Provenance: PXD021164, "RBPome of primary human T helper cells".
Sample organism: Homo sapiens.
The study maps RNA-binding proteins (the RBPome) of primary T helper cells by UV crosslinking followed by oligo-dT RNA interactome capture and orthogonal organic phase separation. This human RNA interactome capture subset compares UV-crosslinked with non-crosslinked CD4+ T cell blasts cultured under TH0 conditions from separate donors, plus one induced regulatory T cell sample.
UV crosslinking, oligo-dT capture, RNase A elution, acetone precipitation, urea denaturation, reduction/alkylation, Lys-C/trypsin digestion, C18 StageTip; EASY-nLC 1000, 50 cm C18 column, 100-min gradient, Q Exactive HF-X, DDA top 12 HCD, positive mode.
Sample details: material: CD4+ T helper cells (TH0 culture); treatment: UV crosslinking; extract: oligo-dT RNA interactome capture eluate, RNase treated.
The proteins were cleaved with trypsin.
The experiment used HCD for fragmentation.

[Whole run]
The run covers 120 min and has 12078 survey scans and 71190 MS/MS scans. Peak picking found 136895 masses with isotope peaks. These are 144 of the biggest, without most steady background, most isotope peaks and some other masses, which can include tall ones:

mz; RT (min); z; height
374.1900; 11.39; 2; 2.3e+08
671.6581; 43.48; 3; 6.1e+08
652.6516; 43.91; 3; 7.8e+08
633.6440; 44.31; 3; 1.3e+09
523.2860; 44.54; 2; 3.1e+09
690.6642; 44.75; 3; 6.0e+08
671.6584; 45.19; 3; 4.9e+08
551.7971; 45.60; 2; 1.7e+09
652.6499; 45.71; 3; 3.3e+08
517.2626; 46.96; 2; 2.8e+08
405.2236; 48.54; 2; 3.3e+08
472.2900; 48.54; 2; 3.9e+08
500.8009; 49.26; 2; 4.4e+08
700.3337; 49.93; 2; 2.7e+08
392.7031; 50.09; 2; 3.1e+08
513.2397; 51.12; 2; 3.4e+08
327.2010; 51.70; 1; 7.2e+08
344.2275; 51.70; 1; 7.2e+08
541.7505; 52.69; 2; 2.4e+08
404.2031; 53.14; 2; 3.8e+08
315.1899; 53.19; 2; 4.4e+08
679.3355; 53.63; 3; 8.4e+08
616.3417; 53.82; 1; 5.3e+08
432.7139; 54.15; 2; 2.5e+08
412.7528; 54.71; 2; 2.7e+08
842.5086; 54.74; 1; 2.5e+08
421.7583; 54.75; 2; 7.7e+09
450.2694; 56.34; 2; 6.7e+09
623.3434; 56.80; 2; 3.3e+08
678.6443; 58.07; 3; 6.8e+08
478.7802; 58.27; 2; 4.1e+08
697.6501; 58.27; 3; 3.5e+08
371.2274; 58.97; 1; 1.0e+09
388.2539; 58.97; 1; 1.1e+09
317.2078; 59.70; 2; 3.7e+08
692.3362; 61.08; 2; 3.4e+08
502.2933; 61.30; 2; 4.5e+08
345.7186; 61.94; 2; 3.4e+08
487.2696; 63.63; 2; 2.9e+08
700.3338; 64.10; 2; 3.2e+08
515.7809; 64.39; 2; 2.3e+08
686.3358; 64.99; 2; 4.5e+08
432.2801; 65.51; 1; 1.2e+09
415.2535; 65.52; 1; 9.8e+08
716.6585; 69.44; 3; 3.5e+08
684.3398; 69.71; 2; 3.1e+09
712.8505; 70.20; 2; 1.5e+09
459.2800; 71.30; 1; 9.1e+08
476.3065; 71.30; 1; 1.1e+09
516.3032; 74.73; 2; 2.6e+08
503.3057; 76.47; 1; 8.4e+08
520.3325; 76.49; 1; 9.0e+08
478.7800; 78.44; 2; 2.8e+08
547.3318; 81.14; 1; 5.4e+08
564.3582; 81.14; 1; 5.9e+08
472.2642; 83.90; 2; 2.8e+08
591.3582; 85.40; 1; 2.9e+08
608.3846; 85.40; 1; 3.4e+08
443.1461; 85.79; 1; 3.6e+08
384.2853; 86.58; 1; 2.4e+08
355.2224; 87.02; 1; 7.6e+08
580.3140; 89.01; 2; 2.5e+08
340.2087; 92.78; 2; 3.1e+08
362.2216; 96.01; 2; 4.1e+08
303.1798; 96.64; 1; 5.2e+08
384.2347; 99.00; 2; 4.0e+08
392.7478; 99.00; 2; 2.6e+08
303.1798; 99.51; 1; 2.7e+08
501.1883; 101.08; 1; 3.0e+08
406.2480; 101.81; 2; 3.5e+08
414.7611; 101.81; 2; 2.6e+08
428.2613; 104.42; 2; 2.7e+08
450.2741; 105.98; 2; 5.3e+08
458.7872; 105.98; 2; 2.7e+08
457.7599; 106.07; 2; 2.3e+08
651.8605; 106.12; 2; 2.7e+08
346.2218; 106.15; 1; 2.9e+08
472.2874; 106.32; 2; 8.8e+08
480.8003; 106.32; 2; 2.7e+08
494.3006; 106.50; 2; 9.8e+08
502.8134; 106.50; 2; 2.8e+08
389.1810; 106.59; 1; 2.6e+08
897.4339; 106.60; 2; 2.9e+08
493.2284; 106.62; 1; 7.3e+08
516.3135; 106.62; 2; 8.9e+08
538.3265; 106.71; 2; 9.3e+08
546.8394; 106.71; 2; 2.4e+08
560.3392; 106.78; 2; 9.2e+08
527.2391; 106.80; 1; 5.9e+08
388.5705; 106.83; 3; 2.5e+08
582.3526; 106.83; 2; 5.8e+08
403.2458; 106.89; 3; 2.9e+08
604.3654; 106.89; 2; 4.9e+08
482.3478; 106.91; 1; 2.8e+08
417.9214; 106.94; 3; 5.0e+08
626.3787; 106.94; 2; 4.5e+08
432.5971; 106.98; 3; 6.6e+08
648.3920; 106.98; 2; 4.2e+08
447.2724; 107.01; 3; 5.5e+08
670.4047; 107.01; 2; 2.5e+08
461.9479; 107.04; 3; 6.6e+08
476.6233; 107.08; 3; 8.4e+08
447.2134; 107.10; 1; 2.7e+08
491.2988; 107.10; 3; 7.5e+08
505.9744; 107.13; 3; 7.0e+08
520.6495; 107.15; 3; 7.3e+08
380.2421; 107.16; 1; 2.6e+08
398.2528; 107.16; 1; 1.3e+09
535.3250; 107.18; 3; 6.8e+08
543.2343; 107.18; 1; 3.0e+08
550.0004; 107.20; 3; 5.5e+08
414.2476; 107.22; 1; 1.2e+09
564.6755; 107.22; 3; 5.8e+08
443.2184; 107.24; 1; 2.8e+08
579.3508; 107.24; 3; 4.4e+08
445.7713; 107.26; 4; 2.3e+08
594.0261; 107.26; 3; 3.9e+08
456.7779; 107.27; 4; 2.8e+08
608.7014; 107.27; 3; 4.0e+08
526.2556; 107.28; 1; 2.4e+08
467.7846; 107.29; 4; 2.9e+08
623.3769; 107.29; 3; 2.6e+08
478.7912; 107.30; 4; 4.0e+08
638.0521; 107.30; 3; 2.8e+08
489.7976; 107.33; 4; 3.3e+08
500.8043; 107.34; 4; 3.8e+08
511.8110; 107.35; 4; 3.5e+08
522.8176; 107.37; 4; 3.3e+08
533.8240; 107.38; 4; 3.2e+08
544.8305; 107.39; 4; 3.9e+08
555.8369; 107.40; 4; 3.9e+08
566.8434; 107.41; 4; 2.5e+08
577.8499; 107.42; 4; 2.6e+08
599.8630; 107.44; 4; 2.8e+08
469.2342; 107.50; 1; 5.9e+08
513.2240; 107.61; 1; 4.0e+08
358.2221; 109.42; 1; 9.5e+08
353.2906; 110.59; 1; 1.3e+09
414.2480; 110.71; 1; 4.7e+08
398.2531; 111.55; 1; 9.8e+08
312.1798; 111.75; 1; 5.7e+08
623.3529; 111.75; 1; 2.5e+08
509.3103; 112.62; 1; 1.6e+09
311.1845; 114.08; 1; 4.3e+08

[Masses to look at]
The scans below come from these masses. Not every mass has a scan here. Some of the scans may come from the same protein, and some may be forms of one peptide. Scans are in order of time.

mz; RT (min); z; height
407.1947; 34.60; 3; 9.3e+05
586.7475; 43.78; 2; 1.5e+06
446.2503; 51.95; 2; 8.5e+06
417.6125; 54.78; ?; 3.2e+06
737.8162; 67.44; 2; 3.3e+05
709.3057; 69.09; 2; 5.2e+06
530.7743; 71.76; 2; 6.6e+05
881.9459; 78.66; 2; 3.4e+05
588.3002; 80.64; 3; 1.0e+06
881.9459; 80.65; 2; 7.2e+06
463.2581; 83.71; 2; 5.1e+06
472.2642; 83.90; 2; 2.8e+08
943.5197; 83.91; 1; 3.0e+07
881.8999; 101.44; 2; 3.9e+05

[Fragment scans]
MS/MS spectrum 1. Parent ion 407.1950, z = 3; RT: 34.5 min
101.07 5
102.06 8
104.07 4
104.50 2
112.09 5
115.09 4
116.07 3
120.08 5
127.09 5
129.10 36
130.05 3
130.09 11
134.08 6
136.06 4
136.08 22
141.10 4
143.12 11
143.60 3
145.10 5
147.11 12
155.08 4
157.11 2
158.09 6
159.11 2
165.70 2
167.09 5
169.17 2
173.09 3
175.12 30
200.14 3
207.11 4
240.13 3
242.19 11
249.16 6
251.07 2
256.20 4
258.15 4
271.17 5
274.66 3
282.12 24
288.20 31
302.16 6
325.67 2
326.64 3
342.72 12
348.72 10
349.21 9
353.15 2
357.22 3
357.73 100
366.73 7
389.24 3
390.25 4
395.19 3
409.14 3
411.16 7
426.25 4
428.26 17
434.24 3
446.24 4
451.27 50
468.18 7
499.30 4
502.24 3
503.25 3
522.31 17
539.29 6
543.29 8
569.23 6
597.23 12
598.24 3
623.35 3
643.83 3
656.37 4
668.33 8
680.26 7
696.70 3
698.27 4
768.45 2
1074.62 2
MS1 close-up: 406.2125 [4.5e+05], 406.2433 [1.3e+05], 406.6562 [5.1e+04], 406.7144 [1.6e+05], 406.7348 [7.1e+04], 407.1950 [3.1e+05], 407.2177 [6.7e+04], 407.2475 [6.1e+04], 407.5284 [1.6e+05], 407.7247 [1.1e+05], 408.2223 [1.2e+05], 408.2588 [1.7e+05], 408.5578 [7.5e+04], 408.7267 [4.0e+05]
Matched peaks: 102.06 immonium E, 112.09 immonium R-NH3, 136.08 immonium Y, 157.11 y1-H2O, 158.09 y1-NH3, 175.12 y1, 271.17 y2-NH3, 282.12 b2, 288.20 y2, 411.16 b3, 434.24 y3-NH3, 451.27 y3, 468.18 b4, 522.31 y4, 569.23 a5, 597.23 b5, 623.35 y5, 680.26 b6-H2O, 698.27 b6
Proposed peptide: SH[Carbamidomethyl]EGETAYIR
Reliability: tentative, 45%
Could also be: [Carbamidomethyl]-SHEGETAYIR (doubtful, 30%); something else (doubtful, 25%)
Same sequence; the site is what is uncertain.

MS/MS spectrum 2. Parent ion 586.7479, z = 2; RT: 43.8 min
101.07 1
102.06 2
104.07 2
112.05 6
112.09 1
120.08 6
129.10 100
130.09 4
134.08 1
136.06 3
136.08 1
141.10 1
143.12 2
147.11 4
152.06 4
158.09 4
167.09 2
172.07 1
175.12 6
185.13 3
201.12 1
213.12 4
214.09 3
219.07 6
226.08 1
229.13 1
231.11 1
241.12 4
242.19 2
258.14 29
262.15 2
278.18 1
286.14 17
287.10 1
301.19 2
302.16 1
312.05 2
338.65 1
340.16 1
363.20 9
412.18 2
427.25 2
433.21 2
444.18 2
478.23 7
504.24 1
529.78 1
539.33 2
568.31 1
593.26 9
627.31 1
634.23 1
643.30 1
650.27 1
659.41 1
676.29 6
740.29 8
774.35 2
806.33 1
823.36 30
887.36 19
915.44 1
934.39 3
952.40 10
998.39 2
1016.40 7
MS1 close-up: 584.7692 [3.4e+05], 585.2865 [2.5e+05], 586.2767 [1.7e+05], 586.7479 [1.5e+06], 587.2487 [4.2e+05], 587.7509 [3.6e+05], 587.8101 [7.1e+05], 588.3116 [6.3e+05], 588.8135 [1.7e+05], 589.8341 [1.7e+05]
Matched peaks: 102.06 immonium E, 112.09 immonium R-NH3, 120.08 immonium F, 129.10 a1, 158.09 y1-NH3, 175.12 y1, 258.14 a2, 262.15 y2, 286.14 b2, 363.20 y3, 412.18 y7-CH4SO^2, 433.21 b3, 444.18 y7^2, 478.23 y4, 593.26 y5, 676.29 y6-CH4SO, 740.29 y6, 823.36 y7-CH4SO, 887.36 y7, 952.40 y8-CH4SO, 1016.40 y8
Proposed peptide: [Carbamidomethyl]-VEFM[Oxidation]DDTSR
Reliability: leaning, 80%
Could also be: something else (doubtful, 20%)

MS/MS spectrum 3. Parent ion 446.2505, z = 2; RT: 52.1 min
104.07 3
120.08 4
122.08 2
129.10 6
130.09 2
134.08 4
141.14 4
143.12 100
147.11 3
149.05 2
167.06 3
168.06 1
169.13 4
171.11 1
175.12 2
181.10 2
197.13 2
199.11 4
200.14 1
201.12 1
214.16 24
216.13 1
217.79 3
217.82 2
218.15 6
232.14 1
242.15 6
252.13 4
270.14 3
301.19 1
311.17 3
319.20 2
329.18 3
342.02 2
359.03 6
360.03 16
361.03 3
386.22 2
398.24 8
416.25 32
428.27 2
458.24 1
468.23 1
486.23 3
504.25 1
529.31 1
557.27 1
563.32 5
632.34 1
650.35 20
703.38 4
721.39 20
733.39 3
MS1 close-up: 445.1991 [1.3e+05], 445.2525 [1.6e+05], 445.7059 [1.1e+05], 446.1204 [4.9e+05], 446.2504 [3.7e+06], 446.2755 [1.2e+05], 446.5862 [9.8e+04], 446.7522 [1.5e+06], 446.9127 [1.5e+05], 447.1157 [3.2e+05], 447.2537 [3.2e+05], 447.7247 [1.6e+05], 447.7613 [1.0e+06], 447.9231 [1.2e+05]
Matched peaks: 120.08 immonium F, 129.10 y1-H2O, 130.09 y1-NH3, 143.12 a1, 147.11 y1, 171.11 b1, 181.10 internal-PT-H2O, 199.11 internal-PT, 200.14 y2-H2O, 201.12 y2-NH3, 214.16 a2, 218.15 y2, 242.15 b2, 252.13 internal-PTA-H2O, 270.14 internal-PTA, 301.19 a3, 311.17 b3-H2O, 319.20 y3, 329.18 b3, 398.24 y4-H2O, 416.25 y4, 458.24 b4-H2O, 563.32 y5, 632.34 y6-H2O, 650.35 y6, 703.38 y7-H2O, 721.39 y7
Proposed peptide: [Carbamidomethyl]-IASFPTAK
Reliability: fairly confident, 85%
Could also be: something else (doubtful, 15%)

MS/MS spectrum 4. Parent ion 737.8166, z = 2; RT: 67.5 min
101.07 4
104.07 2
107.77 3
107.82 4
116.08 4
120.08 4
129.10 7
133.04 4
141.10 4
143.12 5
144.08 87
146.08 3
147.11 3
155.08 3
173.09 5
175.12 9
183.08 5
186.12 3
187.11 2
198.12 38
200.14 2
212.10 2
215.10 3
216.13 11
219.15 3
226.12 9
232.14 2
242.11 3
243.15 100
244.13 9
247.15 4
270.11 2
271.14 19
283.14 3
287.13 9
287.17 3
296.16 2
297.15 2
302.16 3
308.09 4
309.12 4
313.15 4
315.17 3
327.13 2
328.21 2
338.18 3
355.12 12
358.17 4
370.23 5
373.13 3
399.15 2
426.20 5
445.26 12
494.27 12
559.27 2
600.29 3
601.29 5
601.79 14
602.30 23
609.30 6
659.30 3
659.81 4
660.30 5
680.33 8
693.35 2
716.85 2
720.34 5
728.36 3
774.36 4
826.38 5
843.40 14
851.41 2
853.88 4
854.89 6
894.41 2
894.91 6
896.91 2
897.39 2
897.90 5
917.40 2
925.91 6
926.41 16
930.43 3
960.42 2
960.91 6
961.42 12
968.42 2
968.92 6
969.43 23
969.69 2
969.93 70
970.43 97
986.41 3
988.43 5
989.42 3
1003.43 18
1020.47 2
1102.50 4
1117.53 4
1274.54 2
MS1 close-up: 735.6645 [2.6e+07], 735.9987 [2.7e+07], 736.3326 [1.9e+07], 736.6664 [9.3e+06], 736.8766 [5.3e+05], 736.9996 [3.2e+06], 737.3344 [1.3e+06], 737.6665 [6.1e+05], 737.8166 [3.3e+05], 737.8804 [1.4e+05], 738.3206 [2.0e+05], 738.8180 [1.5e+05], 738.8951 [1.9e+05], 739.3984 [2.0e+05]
Matched peaks: nothing assigned
Proposed peptide: no peptide assigned

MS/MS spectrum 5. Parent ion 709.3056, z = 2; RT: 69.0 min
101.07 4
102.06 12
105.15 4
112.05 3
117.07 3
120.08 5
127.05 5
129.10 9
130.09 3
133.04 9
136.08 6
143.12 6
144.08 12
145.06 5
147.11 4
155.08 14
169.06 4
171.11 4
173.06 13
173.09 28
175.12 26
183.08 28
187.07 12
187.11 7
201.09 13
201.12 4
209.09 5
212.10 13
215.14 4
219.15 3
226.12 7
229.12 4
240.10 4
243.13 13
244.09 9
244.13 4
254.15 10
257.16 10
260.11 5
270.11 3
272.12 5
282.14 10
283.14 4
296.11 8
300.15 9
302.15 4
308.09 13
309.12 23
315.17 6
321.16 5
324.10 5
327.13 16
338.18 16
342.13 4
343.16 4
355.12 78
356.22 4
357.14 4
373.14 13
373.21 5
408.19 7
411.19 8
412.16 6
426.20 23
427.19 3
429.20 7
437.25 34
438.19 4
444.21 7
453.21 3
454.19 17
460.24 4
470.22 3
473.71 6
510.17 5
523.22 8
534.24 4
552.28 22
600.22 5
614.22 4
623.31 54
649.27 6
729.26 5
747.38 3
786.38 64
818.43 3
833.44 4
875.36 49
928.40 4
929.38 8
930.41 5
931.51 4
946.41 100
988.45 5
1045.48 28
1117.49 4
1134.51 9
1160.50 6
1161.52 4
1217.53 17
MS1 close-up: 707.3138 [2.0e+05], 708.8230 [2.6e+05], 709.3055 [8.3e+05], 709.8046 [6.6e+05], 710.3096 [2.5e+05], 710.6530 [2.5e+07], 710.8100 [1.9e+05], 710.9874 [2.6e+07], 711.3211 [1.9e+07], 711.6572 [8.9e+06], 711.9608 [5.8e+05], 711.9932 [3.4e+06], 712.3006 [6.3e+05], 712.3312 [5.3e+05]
Matched peaks: 102.06 a1, 133.04 immonium C(cam), 136.08 immonium Y, 145.06 internal-GD-CO, 173.06 internal-GD, 173.09 a2, 175.12 y1, 183.08 b2-H2O, 201.09 b2, 240.10 b3-H2O, 244.09 internal-AGD, 260.11 internal-VC[Carbamidomethyl], 272.12 internal-GDV, 296.11 internal-C[Carbamidomethyl]Y-CO, 321.16 y2-NH3, 324.10 internal-C[Carbamidomethyl]Y, 338.18 y2, 343.16 internal-AGDV, 355.12 b4-H2O, 373.14 b4, 437.25 y3, 454.19 b5-H2O, 473.71 y7^2, 510.17 internal-C[Carbamidomethyl]YAD, 552.28 y4, 614.22 b6-H2O, 623.31 y5, 786.38 y6, 928.40 y7-H2O, 929.38 y7-NH3, 946.41 y7, 1045.48 y8, 1160.50 y9, 1217.53 y10
Proposed peptide: EAGDVC[Carbamidomethyl]YADVYR
Reliability: confident, 99%
Probable co-eluting peptide: EGLELPEDEEEK [z=2] - 147.11 y1, 187.07 b2, 300.15 b3, 429.20 b4, 534.24 y4, 649.27 y5, 875.36 y7, 988.45 y8, 1117.49 y9

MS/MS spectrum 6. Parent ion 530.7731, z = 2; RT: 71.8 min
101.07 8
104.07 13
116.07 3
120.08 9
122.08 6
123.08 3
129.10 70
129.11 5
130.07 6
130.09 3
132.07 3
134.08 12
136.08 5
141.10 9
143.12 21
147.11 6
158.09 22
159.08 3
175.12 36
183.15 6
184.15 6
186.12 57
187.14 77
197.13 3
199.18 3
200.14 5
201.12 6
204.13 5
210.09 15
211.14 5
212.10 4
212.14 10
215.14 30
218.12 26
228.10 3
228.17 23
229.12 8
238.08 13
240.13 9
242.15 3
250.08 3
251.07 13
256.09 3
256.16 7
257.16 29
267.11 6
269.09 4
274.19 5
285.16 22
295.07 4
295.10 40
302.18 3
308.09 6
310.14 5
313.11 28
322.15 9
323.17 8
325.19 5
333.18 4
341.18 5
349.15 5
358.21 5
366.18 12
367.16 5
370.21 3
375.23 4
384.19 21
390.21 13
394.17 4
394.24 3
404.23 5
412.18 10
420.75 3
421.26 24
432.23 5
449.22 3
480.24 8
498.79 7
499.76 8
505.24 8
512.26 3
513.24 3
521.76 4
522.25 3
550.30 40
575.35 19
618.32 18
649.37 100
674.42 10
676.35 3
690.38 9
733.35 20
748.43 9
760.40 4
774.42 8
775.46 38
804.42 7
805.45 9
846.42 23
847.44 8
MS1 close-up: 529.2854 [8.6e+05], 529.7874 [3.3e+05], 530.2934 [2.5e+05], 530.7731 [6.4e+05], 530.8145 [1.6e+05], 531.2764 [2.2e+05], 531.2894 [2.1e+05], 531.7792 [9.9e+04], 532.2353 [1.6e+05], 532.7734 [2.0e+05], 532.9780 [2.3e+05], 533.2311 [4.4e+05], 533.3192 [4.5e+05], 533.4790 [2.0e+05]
Matched peaks: 120.08 immonium F, 129.11 immonium R, 158.09 y1-NH3, 175.12 y1, 228.10 a3, 238.08 b3-H2O, 256.09 b3, 256.16 internal-GVV, 257.16 y2-NH3, 274.19 y2, 295.10 b4-H2O, 313.11 b4, 325.19 y5^2, 384.19 a5, 394.17 b5-H2O, 404.23 y3-NH3, 412.18 b5, 421.26 y3, 522.25 prec-NH3^2, 550.30 y4, 649.37 y5, 748.43 y6, 805.45 y7
Proposed peptide: D[Dehydrated]GTGVVEFVR
Reliability: tentative, 55%
Could also be: DGT[Dehydrated]GVVEFVR (doubtful, 35%)
Same sequence; the site is what is uncertain.

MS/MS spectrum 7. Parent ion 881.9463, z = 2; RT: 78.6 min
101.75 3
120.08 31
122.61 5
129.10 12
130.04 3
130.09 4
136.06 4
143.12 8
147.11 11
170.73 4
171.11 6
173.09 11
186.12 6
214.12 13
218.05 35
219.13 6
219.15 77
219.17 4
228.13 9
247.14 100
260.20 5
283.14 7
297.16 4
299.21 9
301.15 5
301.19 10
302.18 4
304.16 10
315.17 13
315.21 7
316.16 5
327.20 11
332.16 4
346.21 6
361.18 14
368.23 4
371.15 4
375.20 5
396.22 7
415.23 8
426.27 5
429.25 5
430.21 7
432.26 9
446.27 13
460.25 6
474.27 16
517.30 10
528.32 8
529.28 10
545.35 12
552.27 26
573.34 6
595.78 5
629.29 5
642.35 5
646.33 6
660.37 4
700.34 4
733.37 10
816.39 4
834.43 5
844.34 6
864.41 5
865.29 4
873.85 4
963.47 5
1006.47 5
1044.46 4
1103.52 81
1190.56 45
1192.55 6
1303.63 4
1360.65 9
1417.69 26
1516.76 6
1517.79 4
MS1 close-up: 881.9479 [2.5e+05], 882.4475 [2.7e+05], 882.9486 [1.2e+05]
Matched peaks: 120.08 immonium F, 129.10 y1-H2O, 130.09 y1-NH3, 143.12 internal-GL-CO, 147.11 y1, 171.11 internal-GL, 214.12 internal-VGG, 219.15 a2, 228.13 internal-GGL, 247.14 b2, 260.20 y2, 304.16 internal-FVG, 315.17 internal-GGLS, 327.20 internal-VGGL, 346.21 b3, 361.18 internal-FVGG, 371.15 internal-PD[Carbamidomethyl]T, 432.26 a5, 460.25 b5, 517.30 y4, 545.35 a6, 552.27 y9^2, 573.34 b6, 595.78 y10^2, 642.35 b7-H2O, 646.33 y5, 660.37 b7, 700.34 y13-H2O^2, 733.37 y6, 834.43 y7, 1006.47 y8, 1103.52 y9, 1190.56 y10, 1303.63 y11, 1360.65 y12, 1417.69 y13, 1516.76 y14
Proposed peptide: VFVGGLSPD[Carbamidomethyl]TSEEQIK
Reliability: fairly confident, 90%

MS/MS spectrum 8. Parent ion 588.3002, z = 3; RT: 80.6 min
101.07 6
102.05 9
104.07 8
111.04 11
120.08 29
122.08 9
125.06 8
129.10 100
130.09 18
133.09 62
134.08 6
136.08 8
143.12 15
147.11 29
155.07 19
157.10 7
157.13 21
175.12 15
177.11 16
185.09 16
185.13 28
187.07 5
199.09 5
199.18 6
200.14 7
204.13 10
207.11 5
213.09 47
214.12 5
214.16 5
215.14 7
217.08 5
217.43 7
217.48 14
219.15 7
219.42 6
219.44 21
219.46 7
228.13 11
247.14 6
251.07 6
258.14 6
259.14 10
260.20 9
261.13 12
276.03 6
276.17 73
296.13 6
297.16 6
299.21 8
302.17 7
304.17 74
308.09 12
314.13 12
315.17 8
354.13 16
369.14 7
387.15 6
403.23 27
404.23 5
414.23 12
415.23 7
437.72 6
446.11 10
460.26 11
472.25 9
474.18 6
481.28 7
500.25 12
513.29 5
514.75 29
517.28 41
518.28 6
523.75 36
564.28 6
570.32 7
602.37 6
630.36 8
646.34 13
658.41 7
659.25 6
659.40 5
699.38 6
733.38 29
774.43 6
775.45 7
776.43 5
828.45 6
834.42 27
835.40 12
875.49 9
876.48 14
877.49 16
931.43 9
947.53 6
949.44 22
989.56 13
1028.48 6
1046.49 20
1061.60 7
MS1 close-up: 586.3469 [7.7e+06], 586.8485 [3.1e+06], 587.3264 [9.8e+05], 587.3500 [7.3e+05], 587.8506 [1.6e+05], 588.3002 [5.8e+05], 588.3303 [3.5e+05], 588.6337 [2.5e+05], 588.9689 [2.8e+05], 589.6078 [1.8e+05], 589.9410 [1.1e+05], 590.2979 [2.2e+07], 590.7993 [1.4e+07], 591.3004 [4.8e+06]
Same neutral mass as scan 7, at another charge, but 2 min later. A modification may sit on another residue here, which would move the fragments between the two sites. The peaks in common include scan 7's y1, y2, y5, y6 and y7.
Matched peaks: 101.07 immonium Q, 102.05 immonium E, 120.08 immonium F, 129.10 a1, 130.09 y1-NH3, 147.11 y1, 157.10 b1, 185.09 internal-SP, 213.09 internal-PD, 214.12 internal-VGG, 217.08 internal-DT, 219.15 internal-FV-CO, 228.13 internal-GGL, 247.14 internal-FV, 258.14 internal-GLS, 260.20 y2, 276.17 a2, 296.13 internal-PDT-H2O, 304.17 b2, 314.13 internal-PDT, 315.17 y5-NH3^2, 369.14 internal-EEQ-H2O, 387.15 internal-EEQ, 403.23 b3, 460.26 b4, 474.18 internal-SEEQ, 514.75 y9-H2O^2, 517.28 b5, 523.75 y9^2, 602.37 a6, 630.36 b6, 646.34 y5, 659.25 internal-PDTSEE, 699.38 b7-H2O, 733.38 y6, 834.42 y7, 931.43 y8-H2O, 949.44 y8, 1028.48 y9-H2O, 1046.49 y9
Proposed peptide: [Carbamidomethyl]-VFVGGLSPDTSEEQIK
Reliability: fairly confident, 90%

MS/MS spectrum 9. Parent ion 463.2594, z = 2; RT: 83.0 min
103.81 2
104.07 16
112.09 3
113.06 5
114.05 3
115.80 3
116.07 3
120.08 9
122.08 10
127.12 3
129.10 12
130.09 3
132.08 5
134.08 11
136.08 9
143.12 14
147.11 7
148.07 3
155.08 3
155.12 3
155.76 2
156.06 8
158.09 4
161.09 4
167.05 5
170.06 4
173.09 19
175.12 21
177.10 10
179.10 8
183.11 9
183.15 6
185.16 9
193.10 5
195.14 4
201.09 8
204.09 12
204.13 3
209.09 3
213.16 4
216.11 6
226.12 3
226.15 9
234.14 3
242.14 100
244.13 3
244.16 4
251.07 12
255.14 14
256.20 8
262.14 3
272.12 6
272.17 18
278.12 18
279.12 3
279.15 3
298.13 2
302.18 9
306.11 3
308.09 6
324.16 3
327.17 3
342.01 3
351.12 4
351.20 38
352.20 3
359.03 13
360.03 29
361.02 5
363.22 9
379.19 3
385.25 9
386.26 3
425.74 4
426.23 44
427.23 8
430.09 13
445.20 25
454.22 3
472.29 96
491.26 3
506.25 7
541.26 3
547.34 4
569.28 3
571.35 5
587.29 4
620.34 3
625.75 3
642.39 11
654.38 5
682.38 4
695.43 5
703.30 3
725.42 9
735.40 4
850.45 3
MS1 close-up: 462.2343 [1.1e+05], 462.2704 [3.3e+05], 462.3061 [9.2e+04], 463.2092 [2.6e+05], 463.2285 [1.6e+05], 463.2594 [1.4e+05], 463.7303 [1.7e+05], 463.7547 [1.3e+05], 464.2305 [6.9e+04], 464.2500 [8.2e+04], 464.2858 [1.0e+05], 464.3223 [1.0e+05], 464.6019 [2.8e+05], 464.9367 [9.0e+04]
Matched peaks: 112.09 immonium R-NH3, 158.09 y1-NH3, 173.09 a2, 175.12 y1, 201.09 b2, 244.13 a3, 272.12 b3, 363.22 y7^2, 454.22 b5, 472.29 y4, 571.35 y5, 654.38 y6, 725.42 y7
Proposed peptide: AEAT[Dehydrated]VIPSR
Reliability: fairly confident, 85%
Could also be: something else (doubtful, 15%)

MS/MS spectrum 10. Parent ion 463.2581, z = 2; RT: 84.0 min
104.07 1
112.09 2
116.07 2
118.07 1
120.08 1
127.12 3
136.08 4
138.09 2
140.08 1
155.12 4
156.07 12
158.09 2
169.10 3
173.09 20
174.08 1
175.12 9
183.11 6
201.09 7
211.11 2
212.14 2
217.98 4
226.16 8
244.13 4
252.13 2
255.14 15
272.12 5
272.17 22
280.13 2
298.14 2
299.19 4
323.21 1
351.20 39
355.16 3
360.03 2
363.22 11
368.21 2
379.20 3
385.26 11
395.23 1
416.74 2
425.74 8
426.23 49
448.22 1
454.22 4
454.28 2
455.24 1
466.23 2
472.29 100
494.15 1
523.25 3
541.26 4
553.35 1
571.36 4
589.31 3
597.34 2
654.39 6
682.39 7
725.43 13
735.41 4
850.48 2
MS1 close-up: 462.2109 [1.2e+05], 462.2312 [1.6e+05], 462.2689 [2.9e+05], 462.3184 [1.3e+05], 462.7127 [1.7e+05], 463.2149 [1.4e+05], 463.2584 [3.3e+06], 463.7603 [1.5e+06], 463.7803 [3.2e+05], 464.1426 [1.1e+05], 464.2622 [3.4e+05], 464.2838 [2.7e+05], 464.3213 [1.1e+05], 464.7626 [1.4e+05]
Matched peaks: nothing assigned
Proposed peptide: no reliable match

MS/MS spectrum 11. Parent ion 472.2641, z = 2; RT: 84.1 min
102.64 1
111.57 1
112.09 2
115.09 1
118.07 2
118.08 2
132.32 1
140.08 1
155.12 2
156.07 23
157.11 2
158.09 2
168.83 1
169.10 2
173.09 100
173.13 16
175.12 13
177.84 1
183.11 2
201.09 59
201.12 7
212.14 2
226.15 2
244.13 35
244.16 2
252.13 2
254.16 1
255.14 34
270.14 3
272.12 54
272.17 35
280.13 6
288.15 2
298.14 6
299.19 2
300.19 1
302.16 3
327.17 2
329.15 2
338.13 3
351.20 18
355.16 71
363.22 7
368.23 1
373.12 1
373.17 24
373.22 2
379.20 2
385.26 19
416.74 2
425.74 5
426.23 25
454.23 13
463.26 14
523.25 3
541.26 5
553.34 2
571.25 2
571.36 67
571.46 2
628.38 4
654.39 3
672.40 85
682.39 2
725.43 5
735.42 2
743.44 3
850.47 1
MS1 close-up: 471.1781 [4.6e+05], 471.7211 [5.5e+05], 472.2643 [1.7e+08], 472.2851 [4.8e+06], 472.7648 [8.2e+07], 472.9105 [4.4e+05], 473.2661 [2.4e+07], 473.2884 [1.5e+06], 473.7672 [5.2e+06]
Relative to scan 9, this peptide measures about 18.01 Da heavier. Shared peaks include scan 9's b2, b3, y1 and y5. Moved by the same mass: scan 9's y6 to 672.40, y7 to 743.44.
Matched peaks: 112.09 immonium R-NH3, 157.11 y1-H2O, 158.09 y1-NH3, 173.09 a2, 175.12 y1, 201.09 b2, 244.13 a3, 272.12 b3, 355.16 b4-H2O, 363.22 y7-H2O^2, 373.17 b4, 454.23 b5-H2O, 463.26 prec-H2O^2, 553.34 y5-H2O, 571.36 y5, 654.39 y6-H2O, 672.40 y6, 725.43 y7-H2O, 743.44 y7
Proposed peptide: AEATVIPSR
Reliability: fairly confident, 90%

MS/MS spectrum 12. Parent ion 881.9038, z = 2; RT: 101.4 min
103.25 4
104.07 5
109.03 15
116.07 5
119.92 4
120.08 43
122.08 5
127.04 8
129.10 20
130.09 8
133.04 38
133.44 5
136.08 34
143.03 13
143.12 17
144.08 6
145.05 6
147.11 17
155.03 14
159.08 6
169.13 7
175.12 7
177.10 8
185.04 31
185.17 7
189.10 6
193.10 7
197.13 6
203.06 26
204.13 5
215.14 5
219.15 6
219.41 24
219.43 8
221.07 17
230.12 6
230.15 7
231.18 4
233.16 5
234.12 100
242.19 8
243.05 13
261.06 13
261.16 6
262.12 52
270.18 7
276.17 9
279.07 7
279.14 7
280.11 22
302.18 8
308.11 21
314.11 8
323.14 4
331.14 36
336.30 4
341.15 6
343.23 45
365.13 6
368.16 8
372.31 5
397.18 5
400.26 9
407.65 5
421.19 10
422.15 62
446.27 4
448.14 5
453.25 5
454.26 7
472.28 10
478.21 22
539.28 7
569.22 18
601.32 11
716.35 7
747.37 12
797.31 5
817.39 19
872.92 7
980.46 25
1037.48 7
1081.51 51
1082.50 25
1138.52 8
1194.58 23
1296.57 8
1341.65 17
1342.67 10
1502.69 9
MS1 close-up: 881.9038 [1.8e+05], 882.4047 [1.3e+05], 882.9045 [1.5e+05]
Matched peaks: 120.08 immonium F, 129.10 y1-H2O, 130.09 y1-NH3, 133.04 immonium C(cam), 136.08 immonium Y, 147.11 y1, 169.13 internal-PV-CO, 197.13 internal-PV, 215.14 internal-IT, 234.12 a2, 262.12 b2, 280.11 internal-FC[Carbamidomethyl]-CO, 308.11 internal-FC[Carbamidomethyl], 343.23 y3, 421.19 internal-C[Carbamidomethyl]FI, 422.15 b3, 454.26 y4-H2O, 472.28 y4, 569.22 b4, 601.32 y5, 716.35 y6, 817.39 y7, 980.46 y8, 1081.51 y9, 1194.58 y10, 1341.65 y11
Proposed peptide: [Carbamidomethyl]-GFC[Carbamidomethyl]FITYTDEEPVK
Reliability: leaning, 75%
Could also be: something else (doubtful, 25%)

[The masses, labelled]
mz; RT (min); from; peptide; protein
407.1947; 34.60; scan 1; SH[Carbamidomethyl]EGETAYIR (only a guess); SRSF1, if the peptide is right
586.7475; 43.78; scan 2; [Carbamidomethyl]-VEFM[Oxidation]DDTSR (uncertain); RPS28, if the peptide is right
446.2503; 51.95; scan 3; [Carbamidomethyl]-IASFPTAK; GRSF1
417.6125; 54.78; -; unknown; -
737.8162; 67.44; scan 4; unknown; -
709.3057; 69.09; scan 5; EAGDVC[Carbamidomethyl]YADVYR; SRSF1
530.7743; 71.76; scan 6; D[Dehydrated]GTGVVEFVR (site uncertain); SRSF1
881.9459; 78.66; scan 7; VFVGGLSPD[Carbamidomethyl]TSEEQIK; HNRNPDL
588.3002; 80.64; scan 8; [Carbamidomethyl]-VFVGGLSPDTSEEQIK; HNRNPDL
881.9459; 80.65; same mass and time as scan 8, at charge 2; [Carbamidomethyl]-VFVGGLSPDTSEEQIK; HNRNPDL
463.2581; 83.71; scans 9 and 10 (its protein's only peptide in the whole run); AEAT[Dehydrated]VIPSR; MS4A10 (rests on one peptide)
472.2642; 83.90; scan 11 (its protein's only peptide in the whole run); AEATVIPSR; MS4A10 (rests on one peptide)
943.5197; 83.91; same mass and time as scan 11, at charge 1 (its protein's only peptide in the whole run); AEATVIPSR; MS4A10 (rests on one peptide)
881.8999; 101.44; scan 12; [Carbamidomethyl]-GFC[Carbamidomethyl]FITYTDEEPVK (uncertain); HNRNPDL, if the peptide is right

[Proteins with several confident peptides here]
- Scans 5 and 6: 2 peptides of Serine/arginine-rich splicing factor 1 (SRSF1, Q07955). These scans cover residues 143-164 of its 248 residues. Scan 1 may belong here too.